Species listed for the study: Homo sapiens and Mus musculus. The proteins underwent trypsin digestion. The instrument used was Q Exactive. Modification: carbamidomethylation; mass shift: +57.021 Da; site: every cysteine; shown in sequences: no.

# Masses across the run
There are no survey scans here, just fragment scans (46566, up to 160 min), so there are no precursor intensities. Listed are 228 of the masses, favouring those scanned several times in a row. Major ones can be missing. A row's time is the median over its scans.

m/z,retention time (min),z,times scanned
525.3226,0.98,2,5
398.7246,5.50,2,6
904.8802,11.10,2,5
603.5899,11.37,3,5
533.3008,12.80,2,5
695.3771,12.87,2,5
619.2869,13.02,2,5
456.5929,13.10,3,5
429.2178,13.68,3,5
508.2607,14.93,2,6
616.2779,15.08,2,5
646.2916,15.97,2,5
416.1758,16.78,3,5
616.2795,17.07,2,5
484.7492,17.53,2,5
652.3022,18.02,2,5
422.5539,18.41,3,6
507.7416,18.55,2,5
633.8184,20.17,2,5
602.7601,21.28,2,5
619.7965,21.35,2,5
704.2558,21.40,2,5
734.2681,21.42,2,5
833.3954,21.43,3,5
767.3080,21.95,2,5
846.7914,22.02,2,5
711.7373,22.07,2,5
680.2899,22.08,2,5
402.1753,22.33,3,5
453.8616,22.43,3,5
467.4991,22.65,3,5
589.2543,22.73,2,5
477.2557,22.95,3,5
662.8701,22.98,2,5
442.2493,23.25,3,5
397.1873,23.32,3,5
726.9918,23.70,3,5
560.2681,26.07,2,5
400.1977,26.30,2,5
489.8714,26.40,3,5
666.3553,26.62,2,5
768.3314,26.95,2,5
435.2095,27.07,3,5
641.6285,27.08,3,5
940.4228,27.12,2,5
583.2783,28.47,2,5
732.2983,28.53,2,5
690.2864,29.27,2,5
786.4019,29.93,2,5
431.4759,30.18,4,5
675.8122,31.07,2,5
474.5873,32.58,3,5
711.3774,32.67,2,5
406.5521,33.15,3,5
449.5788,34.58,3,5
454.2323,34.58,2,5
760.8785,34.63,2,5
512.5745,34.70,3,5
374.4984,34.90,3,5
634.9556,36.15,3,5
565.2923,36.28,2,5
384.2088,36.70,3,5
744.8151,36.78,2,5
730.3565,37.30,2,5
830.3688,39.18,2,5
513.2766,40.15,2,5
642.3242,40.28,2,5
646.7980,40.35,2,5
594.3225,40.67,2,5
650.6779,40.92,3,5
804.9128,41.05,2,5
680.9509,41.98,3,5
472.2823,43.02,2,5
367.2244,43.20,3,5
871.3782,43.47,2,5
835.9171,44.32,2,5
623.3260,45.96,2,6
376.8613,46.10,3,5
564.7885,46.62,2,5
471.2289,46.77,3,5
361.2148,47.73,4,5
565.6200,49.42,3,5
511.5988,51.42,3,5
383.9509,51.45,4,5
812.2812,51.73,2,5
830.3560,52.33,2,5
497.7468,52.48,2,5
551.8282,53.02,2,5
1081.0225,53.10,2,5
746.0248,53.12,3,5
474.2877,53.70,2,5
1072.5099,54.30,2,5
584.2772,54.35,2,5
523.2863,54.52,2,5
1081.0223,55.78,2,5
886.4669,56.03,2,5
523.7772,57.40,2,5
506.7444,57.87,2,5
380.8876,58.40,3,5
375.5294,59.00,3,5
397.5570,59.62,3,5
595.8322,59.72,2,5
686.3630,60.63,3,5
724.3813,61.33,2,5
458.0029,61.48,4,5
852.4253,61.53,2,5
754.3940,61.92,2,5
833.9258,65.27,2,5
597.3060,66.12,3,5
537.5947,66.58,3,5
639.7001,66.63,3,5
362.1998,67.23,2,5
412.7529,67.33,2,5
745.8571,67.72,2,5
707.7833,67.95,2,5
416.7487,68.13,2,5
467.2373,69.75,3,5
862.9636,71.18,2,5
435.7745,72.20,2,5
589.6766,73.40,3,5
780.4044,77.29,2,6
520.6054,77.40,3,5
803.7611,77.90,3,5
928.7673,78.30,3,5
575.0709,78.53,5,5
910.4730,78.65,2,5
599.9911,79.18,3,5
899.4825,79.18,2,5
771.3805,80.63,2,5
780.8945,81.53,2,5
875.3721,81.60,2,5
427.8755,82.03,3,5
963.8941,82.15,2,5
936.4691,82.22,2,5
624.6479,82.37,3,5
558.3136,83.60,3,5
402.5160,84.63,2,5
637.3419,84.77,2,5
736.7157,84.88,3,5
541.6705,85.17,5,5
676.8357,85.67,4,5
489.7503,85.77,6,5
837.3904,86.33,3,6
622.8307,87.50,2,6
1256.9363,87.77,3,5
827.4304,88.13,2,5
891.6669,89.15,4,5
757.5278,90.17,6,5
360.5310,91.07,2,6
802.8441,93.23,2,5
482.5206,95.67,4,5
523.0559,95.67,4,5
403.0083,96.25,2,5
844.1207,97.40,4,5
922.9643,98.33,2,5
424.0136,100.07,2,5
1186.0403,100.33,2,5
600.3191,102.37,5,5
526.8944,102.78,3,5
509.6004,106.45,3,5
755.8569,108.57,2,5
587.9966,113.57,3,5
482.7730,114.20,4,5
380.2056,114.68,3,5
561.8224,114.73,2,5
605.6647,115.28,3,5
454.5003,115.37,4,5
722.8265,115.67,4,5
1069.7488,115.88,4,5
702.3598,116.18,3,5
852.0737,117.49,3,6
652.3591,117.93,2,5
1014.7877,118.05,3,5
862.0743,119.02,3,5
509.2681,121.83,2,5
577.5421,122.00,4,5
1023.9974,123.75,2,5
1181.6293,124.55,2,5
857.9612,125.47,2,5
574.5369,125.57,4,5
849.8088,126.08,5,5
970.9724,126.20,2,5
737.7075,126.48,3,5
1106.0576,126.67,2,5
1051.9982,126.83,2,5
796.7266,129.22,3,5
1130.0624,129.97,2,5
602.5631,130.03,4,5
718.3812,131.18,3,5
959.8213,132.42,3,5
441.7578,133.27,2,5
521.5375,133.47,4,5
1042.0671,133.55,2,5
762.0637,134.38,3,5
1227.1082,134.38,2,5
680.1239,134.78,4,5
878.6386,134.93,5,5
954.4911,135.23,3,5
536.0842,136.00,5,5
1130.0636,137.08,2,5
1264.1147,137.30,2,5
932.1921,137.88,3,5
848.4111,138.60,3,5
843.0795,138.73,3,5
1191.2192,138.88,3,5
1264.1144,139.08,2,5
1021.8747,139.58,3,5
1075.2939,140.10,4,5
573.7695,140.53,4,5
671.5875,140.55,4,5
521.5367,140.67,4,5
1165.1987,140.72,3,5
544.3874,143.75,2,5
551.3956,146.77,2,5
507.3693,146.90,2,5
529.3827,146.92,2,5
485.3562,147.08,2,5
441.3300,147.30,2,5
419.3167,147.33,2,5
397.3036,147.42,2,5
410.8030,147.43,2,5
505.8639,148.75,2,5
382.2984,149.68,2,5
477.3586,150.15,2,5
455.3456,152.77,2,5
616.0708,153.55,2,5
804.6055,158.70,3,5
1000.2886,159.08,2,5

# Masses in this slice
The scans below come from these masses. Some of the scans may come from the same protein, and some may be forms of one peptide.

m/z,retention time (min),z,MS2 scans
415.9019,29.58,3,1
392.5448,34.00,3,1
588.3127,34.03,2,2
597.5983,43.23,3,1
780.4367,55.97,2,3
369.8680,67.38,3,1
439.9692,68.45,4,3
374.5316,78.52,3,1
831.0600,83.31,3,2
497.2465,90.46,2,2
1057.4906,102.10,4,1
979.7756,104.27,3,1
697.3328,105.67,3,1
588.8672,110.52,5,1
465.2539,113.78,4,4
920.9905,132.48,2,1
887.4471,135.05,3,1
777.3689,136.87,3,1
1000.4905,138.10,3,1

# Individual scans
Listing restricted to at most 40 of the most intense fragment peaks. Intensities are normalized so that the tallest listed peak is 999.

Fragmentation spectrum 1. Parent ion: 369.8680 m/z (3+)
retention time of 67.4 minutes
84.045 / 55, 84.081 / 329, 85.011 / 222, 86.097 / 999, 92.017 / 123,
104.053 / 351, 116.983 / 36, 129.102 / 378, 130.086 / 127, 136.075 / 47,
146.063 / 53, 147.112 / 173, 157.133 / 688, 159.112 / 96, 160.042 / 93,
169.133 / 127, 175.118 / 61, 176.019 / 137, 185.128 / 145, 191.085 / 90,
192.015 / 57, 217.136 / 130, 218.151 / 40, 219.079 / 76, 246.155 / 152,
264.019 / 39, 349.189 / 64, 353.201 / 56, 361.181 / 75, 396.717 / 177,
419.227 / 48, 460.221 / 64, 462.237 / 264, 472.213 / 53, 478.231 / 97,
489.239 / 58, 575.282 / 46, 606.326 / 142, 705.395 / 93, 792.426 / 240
Labelled peaks: [(84.045, "immonium E-18"), (84.081, "immonium K-17"), (86.097, "immonium L/I"), (104.053, "immonium M"), (129.102, "y1-18"), (130.086, "y1-17"), (147.112, "y1"), (157.133, "a2"), (185.128, "b2"), (191.085, "int(MS-28)"), (218.151, "y2"), (219.079, "int(MS)"), (349.189, "y3"), (353.201, "y6^2+"), (396.717, "y7^2+"), (460.221, "y4-18"), (462.237, "y8^2+"), (478.231, "y4"), (606.326, "y5"), (705.395, "y6"), (792.426, "y7")]
Ranked matches:
1. ALMSVKEMAK (confidence 99%)

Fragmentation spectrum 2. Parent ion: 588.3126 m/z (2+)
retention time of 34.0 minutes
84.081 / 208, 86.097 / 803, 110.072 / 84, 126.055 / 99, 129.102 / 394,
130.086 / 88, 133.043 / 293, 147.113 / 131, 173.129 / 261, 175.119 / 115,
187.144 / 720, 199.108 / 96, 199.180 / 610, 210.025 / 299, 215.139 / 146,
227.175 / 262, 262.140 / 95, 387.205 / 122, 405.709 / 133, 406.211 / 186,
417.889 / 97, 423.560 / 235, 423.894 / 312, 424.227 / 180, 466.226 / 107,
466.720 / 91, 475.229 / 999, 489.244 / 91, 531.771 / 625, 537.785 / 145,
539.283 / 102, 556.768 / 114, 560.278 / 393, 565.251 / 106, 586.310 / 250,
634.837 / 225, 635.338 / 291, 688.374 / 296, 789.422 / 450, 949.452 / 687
Labelled peaks: [(84.081, "immonium K-17"), (86.097, "immonium L/I"), (133.043, "immonium C(cam)"), (175.119, "y1"), (199.180, "a2"), (227.175, "b2"), (387.205, "b3"), (466.226, "y8-18^2+"), (466.720, "y8-17^2+"), (475.229, "y8^2+"), (489.244, "y4"), (531.771, "y9^2+"), (560.278, "y5"), (688.374, "y6"), (789.422, "y7"), (949.452, "y8")]
Ranked matches:
1. ILCTKAENAR (confidence 99%)

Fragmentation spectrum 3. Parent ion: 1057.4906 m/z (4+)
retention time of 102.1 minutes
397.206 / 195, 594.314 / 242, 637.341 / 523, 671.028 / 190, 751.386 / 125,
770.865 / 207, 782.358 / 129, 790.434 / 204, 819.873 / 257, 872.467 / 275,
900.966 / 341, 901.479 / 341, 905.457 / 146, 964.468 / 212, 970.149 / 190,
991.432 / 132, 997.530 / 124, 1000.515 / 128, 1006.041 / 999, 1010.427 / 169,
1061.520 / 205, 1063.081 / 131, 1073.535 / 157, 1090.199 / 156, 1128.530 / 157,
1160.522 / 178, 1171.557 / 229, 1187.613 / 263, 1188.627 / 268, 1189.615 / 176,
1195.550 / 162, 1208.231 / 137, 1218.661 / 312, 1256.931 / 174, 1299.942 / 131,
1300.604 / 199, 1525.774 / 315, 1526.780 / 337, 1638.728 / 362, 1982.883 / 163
Labelled peaks: [(671.028, "y18^3+"), (751.386, "y13-17^2+"), (790.434, "y6"), (872.467, "y15^2+"), (900.966, "y16^2+"), (905.457, "y7"), (970.149, "y26^3+"), (997.530, "y18-17^2+"), (1006.041, "y18^2+"), (1090.199, "y30^3+"), (1128.530, "y31^3+"), (1218.661, "y10"), (1256.931, "y34^3+"), (1299.942, "y35^3+")]
Ranked matches:
1. GAAEEEQQDSGSEPRGDEDDIPLGPQSNVSLLDQHQHLK picked at isotope +1 (confidence 35%)
2. GAAEEEQQ[+0.9840]DSGSEPRGDEDDIPLGPQSNVSLLDQHQHLK (confidence 20%)
3. GAAEEEQ[+0.9840]QDSGSEPRGDEDDIPLGPQSNVSLLDQHQHLK (confidence 20%)
4. GAAEEEQQDSGSEPR[+0.9840]GDEDDIPLGPQSNVSLLDQHQHLK (confidence 5%)

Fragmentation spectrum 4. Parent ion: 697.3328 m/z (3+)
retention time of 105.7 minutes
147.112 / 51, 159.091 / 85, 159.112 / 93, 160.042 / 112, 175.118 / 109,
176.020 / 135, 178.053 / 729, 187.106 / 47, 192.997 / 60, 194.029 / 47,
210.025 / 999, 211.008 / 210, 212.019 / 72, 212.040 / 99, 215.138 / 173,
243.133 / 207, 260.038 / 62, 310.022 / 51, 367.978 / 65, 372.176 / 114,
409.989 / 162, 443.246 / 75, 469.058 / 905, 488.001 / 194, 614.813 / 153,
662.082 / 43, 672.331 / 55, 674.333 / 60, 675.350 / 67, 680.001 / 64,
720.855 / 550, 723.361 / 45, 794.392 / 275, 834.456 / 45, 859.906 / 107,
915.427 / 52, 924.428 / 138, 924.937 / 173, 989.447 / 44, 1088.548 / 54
Labelled peaks: [(175.118, "y1"), (215.138, "a2"), (243.133, "b2"), (372.176, "b3"), (443.246, "y8^2+"), (614.813, "y11^2+"), (672.331, "y12^2+"), (720.855, "y13^2+"), (794.392, "y14^2+"), (859.906, "y15^2+"), (915.427, "y16-18^2+"), (924.428, "y16^2+"), (924.937, "y16^2+ 13C")]
Ranked matches:
1. LEEMFPDEVDTPRDVAAR (confidence 90%)

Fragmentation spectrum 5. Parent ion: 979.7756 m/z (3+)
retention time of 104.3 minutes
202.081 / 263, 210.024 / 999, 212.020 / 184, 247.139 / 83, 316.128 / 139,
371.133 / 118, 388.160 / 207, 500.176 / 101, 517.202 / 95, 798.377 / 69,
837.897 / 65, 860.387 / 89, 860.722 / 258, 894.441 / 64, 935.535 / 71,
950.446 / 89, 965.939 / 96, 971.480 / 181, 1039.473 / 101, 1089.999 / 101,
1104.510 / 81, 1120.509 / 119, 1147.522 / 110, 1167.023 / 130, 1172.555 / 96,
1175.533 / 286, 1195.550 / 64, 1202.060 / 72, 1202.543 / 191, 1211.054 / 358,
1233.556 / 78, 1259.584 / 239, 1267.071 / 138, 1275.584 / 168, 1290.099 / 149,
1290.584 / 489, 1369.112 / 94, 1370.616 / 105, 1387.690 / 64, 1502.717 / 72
Labelled peaks: no ion series assigned
Ranked matches: none found

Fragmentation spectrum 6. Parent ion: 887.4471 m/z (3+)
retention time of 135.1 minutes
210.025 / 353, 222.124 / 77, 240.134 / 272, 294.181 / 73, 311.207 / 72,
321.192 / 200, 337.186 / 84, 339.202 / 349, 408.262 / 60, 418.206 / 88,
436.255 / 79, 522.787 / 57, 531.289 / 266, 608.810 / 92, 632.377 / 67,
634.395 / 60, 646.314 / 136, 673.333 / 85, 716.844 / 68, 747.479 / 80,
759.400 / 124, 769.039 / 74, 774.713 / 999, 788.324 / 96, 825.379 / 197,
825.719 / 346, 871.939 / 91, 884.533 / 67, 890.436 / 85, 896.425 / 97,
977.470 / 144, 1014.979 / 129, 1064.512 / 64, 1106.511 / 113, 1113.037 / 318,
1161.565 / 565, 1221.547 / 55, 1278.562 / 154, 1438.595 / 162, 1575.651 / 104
Labelled peaks: [(222.124, "b2-18"), (240.134, "b2"), (294.181, "int(VPP)"), (311.207, "a3"), (321.192, "b3-18"), (339.202, "b3"), (408.262, "a4"), (418.206, "y4"), (436.255, "b4"), (531.289, "y5"), (632.377, "b6"), (634.395, "int(PPVLQV)"), (646.314, "y6"), (759.400, "y7"), (774.713, "y21^3+"), (788.324, "y14^2+"), (890.436, "y8"), (977.470, "y9"), (1014.979, "y18^2+"), (1064.512, "y19^2+"), (1106.511, "y10"), (1113.037, "y20^2+"), (1161.565, "y21^2+"), (1221.547, "y11"), (1278.562, "y12"), (1438.595, "y13"), (1575.651, "y14")]
Ranked matches:
1. [-17.0265]-QKVPPVLQVLHCGDESMLDIGGER (confidence 99%)

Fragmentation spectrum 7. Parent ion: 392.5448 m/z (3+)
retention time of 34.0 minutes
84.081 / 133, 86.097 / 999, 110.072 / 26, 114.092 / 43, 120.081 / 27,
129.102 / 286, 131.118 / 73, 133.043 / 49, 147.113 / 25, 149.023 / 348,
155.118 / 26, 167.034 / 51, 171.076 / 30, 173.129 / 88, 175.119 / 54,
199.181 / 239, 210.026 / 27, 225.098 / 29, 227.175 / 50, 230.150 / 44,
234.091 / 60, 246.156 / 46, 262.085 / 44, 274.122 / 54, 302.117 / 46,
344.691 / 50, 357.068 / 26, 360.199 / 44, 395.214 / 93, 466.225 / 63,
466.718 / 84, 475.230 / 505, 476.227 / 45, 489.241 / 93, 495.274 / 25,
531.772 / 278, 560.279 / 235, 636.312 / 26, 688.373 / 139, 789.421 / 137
The same neutral mass as scan 2, at another charge and at about the same time. Shared peaks include scan 2's b2, y1, y4, y5, y6, y7, y8^2+ and y9^2+.
Labelled peaks: [(84.081, "immonium K-17"), (86.097, "immonium L/I"), (133.043, "immonium C(cam)"), (175.119, "y1"), (199.181, "a2"), (227.175, "b2"), (230.150, "int(TK)"), (234.091, "int(CT-28)"), (246.156, "y2"), (262.085, "int(CT)"), (274.122, "int(LC)"), (344.691, "y6^2+"), (360.199, "y3"), (395.214, "y7^2+"), (466.225, "y8-18^2+"), (466.718, "y8-17^2+"), (475.230, "y8^2+"), (489.241, "y4"), (531.772, "y9^2+"), (560.279, "y5"), (688.373, "y6"), (789.421, "y7")]
Ranked matches:
1. ILCTKAENAR (confidence 99%)

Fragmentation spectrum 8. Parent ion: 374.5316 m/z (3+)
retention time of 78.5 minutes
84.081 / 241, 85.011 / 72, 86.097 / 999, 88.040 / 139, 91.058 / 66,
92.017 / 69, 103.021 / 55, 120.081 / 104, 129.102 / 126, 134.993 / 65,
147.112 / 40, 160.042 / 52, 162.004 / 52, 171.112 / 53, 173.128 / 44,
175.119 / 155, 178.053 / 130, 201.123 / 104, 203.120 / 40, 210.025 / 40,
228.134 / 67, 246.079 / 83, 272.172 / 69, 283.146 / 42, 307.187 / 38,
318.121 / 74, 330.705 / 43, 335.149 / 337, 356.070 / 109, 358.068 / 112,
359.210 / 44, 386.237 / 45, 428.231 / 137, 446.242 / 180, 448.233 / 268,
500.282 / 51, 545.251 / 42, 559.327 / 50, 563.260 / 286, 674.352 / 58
Labelled peaks: [(84.081, "immonium K-17"), (86.097, "immonium L/I"), (88.040, "immonium D"), (173.128, "int(SL-28)"), (175.119, "y1"), (201.123, "int(SL)"), (318.121, "y2-17"), (335.149, "y2"), (359.210, "b3"), (428.231, "b4-18"), (446.242, "b4"), (448.233, "y3"), (545.251, "y4-18"), (559.327, "b5"), (563.260, "y4"), (674.352, "b6")]
Ranked matches:
1. KMVSLDICR (confidence 99%)

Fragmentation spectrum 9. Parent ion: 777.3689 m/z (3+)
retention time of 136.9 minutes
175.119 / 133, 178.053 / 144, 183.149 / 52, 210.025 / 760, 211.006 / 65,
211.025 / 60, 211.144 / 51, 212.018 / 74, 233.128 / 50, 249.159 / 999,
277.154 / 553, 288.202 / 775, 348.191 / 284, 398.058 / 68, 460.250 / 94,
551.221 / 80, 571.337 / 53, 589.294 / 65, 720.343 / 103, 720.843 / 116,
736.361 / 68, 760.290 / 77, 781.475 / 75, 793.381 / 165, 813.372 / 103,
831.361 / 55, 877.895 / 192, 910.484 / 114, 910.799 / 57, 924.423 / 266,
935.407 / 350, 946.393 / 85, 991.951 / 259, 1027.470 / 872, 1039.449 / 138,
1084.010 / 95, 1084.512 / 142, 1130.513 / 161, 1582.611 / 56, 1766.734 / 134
Labelled peaks: [(175.119, "y1"), (249.159, "a2"), (277.154, "b2"), (288.202, "y2"), (348.191, "b3"), (460.250, "y4"), (589.294, "y5"), (720.343, "y12^2+"), (720.843, "y12^2+ 13C"), (736.361, "y6"), (793.381, "y7"), (813.372, "y14^2+"), (877.895, "y15^2+"), (924.423, "y8"), (935.407, "y16^2+"), (991.951, "y17^2+"), (1027.470, "y18^2+"), (1039.449, "y9"), (1084.010, "y19^2+"), (1084.512, "y19^2+ 13C")]
Ranked matches:
1. YLALDEADRMIDMGFEGDIR (confidence 99%)

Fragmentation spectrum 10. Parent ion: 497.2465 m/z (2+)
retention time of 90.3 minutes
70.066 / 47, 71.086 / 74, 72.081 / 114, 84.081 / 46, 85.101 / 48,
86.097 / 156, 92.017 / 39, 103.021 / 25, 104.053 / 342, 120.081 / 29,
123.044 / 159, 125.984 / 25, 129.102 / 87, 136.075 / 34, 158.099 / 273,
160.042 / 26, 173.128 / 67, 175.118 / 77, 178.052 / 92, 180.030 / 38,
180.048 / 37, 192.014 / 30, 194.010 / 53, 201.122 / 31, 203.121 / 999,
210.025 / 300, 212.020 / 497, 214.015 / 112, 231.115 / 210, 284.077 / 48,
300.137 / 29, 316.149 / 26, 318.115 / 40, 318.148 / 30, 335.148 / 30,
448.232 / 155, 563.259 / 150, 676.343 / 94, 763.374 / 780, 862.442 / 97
Compared with scan 8, this peptide measures about 128.09 Da lighter. Shared peaks include scan 8's y1, y2, y3 and y4. Moved by the same mass: scan 8's b3 to 231.115 (b2 here), b4 to 318.148 (b3 here).
Labelled peaks: [(72.081, "immonium V"), (86.097, "immonium L/I"), (104.053, "immonium M"), (173.128, "int(SL-28)"), (175.118, "y1"), (201.122, "int(SL)"), (203.121, "a2"), (231.115, "b2"), (300.137, "b3-18"), (316.149, "int(SLD)"), (318.148, "b3"), (335.148, "y2"), (448.232, "y3"), (563.259, "y4"), (676.343, "y5"), (763.374, "y6"), (862.442, "y7")]
Ranked matches:
1. MVSLDICR (confidence 99%)

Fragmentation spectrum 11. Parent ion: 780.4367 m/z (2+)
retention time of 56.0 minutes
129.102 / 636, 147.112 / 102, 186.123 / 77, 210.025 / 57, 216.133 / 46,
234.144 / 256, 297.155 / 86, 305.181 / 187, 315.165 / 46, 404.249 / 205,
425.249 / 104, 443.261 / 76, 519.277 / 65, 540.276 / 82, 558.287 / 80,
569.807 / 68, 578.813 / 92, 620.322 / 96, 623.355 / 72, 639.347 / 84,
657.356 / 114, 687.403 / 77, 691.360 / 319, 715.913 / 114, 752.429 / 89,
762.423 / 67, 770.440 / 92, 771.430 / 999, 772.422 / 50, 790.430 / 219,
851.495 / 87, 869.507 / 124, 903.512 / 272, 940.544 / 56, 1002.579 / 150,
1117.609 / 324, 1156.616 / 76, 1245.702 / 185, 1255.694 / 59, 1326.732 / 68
Labelled peaks: [(129.102, "y1-18"), (147.112, "y1"), (186.123, "int(GK)"), (216.133, "y2-18"), (234.144, "y2"), (297.155, "b3-18"), (305.181, "y3"), (315.165, "b3"), (404.249, "y4"), (425.249, "b4-18"), (443.261, "b4"), (519.277, "y5"), (540.276, "b5-18"), (558.287, "b5"), (569.807, "b11-18^2+"), (578.813, "b11^2+"), (620.322, "y6"), (623.355, "y12^2+"), (639.347, "b6-18"), (657.356, "b6"), (687.403, "y13^2+"), (691.360, "y7"), (715.913, "y14^2+"), (752.429, "b7-18"), (770.440, "b7"), (771.430, "p-18^2+"), (772.422, "y8-18"), (790.430, "y8"), (851.495, "b8-18"), (869.507, "b8"), (903.512, "y9"), (940.544, "b9"), (1002.579, "y10"), (1117.609, "y11"), (1156.616, "b11"), (1245.702, "y12"), (1255.694, "b12"), (1326.732, "b13")]
Ranked matches:
1. EGKKDVLVATDVASK (confidence 99%)

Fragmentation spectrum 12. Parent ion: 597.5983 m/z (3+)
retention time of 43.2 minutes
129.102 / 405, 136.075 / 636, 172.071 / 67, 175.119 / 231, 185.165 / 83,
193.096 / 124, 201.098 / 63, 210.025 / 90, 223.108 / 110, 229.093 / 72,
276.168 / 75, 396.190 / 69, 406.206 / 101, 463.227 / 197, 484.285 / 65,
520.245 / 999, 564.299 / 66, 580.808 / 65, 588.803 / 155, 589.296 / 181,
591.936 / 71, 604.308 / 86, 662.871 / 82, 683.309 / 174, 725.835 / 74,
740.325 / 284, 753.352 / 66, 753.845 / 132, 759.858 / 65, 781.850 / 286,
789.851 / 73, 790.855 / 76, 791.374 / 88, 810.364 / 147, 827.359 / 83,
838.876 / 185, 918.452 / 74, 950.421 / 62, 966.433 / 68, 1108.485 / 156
Labelled peaks: [(136.075, "immonium Y"), (172.071, "b3"), (175.119, "y1"), (201.098, "a4"), (223.108, "y5-18^2+"), (229.093, "b4"), (406.206, "y4"), (463.227, "y5"), (520.245, "y6"), (683.309, "y7"), (740.325, "y8"), (753.352, "y16^2+"), (781.850, "y17^2+"), (810.364, "y18^2+"), (827.359, "y9"), (838.876, "y19^2+"), (1108.485, "b14")]
Ranked matches:
1. GGGGGGGRFSSSSGYGGGSSR (confidence 99%)

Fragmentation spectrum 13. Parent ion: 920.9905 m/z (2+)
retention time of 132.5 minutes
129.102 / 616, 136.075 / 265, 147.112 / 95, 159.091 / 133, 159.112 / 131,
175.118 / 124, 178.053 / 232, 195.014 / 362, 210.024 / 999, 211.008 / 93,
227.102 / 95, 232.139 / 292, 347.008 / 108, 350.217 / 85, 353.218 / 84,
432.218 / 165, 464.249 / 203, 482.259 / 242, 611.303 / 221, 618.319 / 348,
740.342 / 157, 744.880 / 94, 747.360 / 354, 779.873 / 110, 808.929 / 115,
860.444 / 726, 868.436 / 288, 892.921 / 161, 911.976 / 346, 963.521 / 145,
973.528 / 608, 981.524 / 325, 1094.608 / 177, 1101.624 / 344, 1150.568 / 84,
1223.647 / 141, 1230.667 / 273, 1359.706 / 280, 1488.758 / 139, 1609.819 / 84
Labelled peaks: [(175.118, "y1"), (232.139, "y2"), (353.218, "b3"), (432.218, "y4"), (464.249, "b4-18"), (482.259, "b4"), (611.303, "b5"), (618.319, "y6"), (740.342, "b6"), (744.880, "y13^2+"), (747.360, "y7"), (808.929, "y14^2+"), (860.444, "y8"), (868.436, "b7"), (911.976, "p-18^2+"), (963.521, "b8-18"), (973.528, "y9"), (981.524, "b8"), (1094.608, "b9"), (1101.624, "y10"), (1223.647, "b10"), (1230.667, "y11"), (1359.706, "y12"), (1488.758, "y13"), (1609.819, "b14")]
Ranked matches:
1. [-17.0265]-QLKEEEKILESVAEGR (confidence 99%)

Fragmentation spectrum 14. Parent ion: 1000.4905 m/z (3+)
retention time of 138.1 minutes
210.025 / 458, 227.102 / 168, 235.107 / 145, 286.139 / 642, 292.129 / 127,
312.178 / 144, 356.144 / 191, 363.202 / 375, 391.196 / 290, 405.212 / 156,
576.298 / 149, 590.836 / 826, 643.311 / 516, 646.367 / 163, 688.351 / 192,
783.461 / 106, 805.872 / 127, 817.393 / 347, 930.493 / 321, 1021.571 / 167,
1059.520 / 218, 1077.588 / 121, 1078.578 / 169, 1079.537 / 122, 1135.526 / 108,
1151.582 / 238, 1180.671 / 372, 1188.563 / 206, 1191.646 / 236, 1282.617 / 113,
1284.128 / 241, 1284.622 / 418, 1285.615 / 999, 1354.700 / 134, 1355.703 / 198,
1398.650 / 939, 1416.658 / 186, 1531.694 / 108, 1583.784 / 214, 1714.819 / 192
Labelled peaks: [(227.102, "int(PE)"), (286.139, "b3"), (312.178, "y2"), (356.144, "int(PEE)"), (391.196, "int(INY)"), (643.311, "y10^2+"), (646.367, "int(PAIQHV)"), (688.351, "y5"), (817.393, "y6"), (1059.520, "y8"), (1078.578, "b10"), (1188.563, "y9"), (1191.646, "b11"), (1284.128, "y21^2+"), (1284.622, "y21^2+ 13C"), (1285.615, "y10"), (1398.650, "y11-18"), (1416.658, "y11"), (1531.694, "y12"), (1583.784, "b14"), (1714.819, "b15")]
Ranked matches:
1. GLDFPAIQHVINYDMPEEIENYVHR (confidence 90%)

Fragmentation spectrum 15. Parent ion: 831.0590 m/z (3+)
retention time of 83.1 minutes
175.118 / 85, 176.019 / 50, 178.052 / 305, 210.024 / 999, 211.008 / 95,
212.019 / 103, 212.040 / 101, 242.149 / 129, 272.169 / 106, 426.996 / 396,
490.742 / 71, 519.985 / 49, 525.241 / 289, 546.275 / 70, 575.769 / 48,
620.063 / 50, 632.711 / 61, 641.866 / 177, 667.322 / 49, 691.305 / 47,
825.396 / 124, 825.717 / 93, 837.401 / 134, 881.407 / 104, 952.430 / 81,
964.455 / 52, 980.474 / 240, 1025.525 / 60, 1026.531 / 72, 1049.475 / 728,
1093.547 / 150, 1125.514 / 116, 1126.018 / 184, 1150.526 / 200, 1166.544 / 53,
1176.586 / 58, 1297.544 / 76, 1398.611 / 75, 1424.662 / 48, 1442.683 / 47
Labelled peaks: [(175.118, "y1"), (242.149, "b2"), (490.742, "b9^2+"), (525.241, "y8^2+"), (546.275, "y4"), (575.769, "y9^2+"), (837.401, "y6"), (881.407, "b8"), (952.430, "y7"), (964.455, "b17-18^2+"), (980.474, "b9"), (1049.475, "y8"), (1093.547, "b10"), (1125.514, "y19^2+"), (1126.018, "y19^2+ 13C"), (1150.526, "y9"), (1176.586, "b11-18"), (1297.544, "y10"), (1398.611, "y11"), (1424.662, "b13-18"), (1442.683, "b13")]
Ranked matches:
1. IQEASHSQVLTM[+15.9949]TPDYQSHFR (confidence 99%)

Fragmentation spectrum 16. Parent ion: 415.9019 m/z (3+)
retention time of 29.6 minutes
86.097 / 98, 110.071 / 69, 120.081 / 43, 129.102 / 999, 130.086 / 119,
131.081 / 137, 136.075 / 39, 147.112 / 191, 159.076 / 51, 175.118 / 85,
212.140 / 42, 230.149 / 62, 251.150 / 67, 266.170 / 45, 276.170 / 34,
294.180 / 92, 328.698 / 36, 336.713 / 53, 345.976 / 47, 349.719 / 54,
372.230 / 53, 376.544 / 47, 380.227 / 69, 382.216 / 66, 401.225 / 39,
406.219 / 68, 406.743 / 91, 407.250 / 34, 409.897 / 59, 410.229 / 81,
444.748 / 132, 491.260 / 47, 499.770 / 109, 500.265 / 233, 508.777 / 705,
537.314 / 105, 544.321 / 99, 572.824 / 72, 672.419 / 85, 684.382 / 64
Labelled peaks: [(86.097, "immonium L/I"), (175.118, "y1"), (212.140, "b2-18"), (230.149, "b2"), (266.170, "y4^2+"), (380.227, "y6^2+"), (382.216, "y9^3+"), (401.225, "y3-17"), (409.897, "p-18^3+"), (410.229, "p-17^3+"), (444.748, "y7^2+"), (499.770, "y8-18^2+"), (500.265, "y8-17^2+"), (508.777, "y8^2+"), (572.824, "y9^2+")]
Ranked matches:
1. TKQEVEISRR (confidence 99%)
Another precursor seems to contribute: SAKHIFK (2+), giving y1 147.112, b2 159.076, y2 294.180, b5 537.314, y4 544.321, y5 672.419, b6 684.382

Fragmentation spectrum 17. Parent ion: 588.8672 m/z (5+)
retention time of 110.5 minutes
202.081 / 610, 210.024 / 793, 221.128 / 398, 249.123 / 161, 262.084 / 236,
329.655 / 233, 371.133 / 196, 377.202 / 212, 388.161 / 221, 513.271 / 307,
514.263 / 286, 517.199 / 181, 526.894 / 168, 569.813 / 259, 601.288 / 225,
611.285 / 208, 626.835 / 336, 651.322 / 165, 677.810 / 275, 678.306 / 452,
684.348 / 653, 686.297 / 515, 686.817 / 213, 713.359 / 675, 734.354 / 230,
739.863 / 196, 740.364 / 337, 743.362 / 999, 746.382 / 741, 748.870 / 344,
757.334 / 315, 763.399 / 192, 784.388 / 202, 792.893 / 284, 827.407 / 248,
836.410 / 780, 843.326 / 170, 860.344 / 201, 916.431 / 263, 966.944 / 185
Labelled peaks: no ion series assigned
Ranked matches: unknown

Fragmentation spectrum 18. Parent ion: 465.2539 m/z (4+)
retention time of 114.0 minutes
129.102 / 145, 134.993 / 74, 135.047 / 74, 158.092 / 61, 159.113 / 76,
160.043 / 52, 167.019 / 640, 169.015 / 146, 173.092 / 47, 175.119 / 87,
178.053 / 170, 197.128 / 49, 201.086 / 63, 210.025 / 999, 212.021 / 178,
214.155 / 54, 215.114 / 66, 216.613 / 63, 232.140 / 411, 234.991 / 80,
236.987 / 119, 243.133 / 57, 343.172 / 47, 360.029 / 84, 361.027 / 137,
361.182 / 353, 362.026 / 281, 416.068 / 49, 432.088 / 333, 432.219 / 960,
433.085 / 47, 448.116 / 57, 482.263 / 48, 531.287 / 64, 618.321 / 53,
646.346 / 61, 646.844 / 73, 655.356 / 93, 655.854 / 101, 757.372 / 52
Against scan 13, this peptide measures about 17.02 Da heavier. Recurring here: scan 13's y1, y2, y4 and y6. Shifted by that mass: scan 13's b6 to 757.372.
Labelled peaks: [(158.092, "y1-17"), (175.119, "y1"), (214.155, "a2"), (215.114, "y2-17"), (216.613, "y4^2+"), (232.140, "y2"), (343.172, "y3-18"), (361.182, "y3"), (432.219, "y4"), (482.263, "b4-17"), (531.287, "y5"), (618.321, "y6"), (655.356, "b11-18^2+"), (655.854, "b11-18^2+ 13C"), (757.372, "b6")]
Ranked matches:
1. QLKEEEKILESVAEGR (confidence 90%)

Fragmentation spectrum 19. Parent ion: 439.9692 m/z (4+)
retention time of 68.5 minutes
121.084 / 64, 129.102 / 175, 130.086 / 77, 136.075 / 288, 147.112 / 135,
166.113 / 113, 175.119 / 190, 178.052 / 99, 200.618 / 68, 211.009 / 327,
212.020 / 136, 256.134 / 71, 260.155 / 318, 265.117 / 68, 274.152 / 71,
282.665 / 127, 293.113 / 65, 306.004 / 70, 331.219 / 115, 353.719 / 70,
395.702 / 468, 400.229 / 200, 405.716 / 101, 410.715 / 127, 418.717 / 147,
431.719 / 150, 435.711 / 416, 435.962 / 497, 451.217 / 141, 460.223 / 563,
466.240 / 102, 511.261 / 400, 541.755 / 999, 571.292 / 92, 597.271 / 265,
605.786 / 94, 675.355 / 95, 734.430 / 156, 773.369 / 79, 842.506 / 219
Labelled peaks: no ion series assigned
Ranked matches: unknown

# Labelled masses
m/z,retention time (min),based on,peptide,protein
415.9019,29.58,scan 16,TKQEVEISRR,USP10
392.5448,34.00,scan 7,ILCTKAENAR,"KRT32 of Homo sapiens (or a close relative), a contaminant"
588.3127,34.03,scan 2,ILCTKAENAR,"KRT32 of Homo sapiens (or a close relative), a contaminant"
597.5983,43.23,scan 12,GGGGGGGRFSSSSGYGGGSSR,"KRT9 of Homo sapiens (or a close relative), a contaminant"
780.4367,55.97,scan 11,EGKKDVLVATDVASK,DDX41
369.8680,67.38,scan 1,ALMSVKEMAK,DDX41
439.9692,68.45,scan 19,unknown,-
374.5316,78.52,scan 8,KMVSLDICR,DDX41
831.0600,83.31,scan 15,IQEASHSQVLTM[+15.9949]TPDYQSHFR,"KRT32 of Homo sapiens (or a close relative), a contaminant"
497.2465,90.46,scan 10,MVSLDICR,DDX41
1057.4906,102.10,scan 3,GAAEEEQQDSGSEPRGDEDDIPLGPQSNVSLLDQHQHLK picked at isotope +1 (only a guess),"DDX41, if the peptide is right"
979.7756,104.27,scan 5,unknown,-
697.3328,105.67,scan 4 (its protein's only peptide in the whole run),LEEMFPDEVDTPRDVAAR,TSR1 (rests on one peptide)
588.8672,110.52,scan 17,unknown,-
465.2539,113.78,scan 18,QLKEEEKILESVAEGR,DDX41
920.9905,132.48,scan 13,[-17.0265]-QLKEEEKILESVAEGR,DDX41
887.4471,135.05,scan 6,[-17.0265]-QKVPPVLQVLHCGDESMLDIGGER,DDX41
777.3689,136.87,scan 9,YLALDEADRMIDMGFEGDIR,DDX41
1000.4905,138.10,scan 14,GLDFPAIQHVINYDMPEEIENYVHR,DDX41

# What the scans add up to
- Scans 1, 6, 8, 9, 10, 11, 13, 14 and 18: 8 peptides of Probable ATP-dependent RNA helicase DDX41 (DDX41, Q9UJV9, Homo sapiens). These scans cover residues 109-134, 331-359, 480-519 and 557-580 of its 622 residues. Scan 3 may belong here too.
- Scans 2, 7 and 15: 2 peptides of Keratin, type I cuticular Ha2 (KRT32, Q14532, Homo sapiens), a common contaminant. These scans cover residues 128-148 and 157-166 of its 448 residues.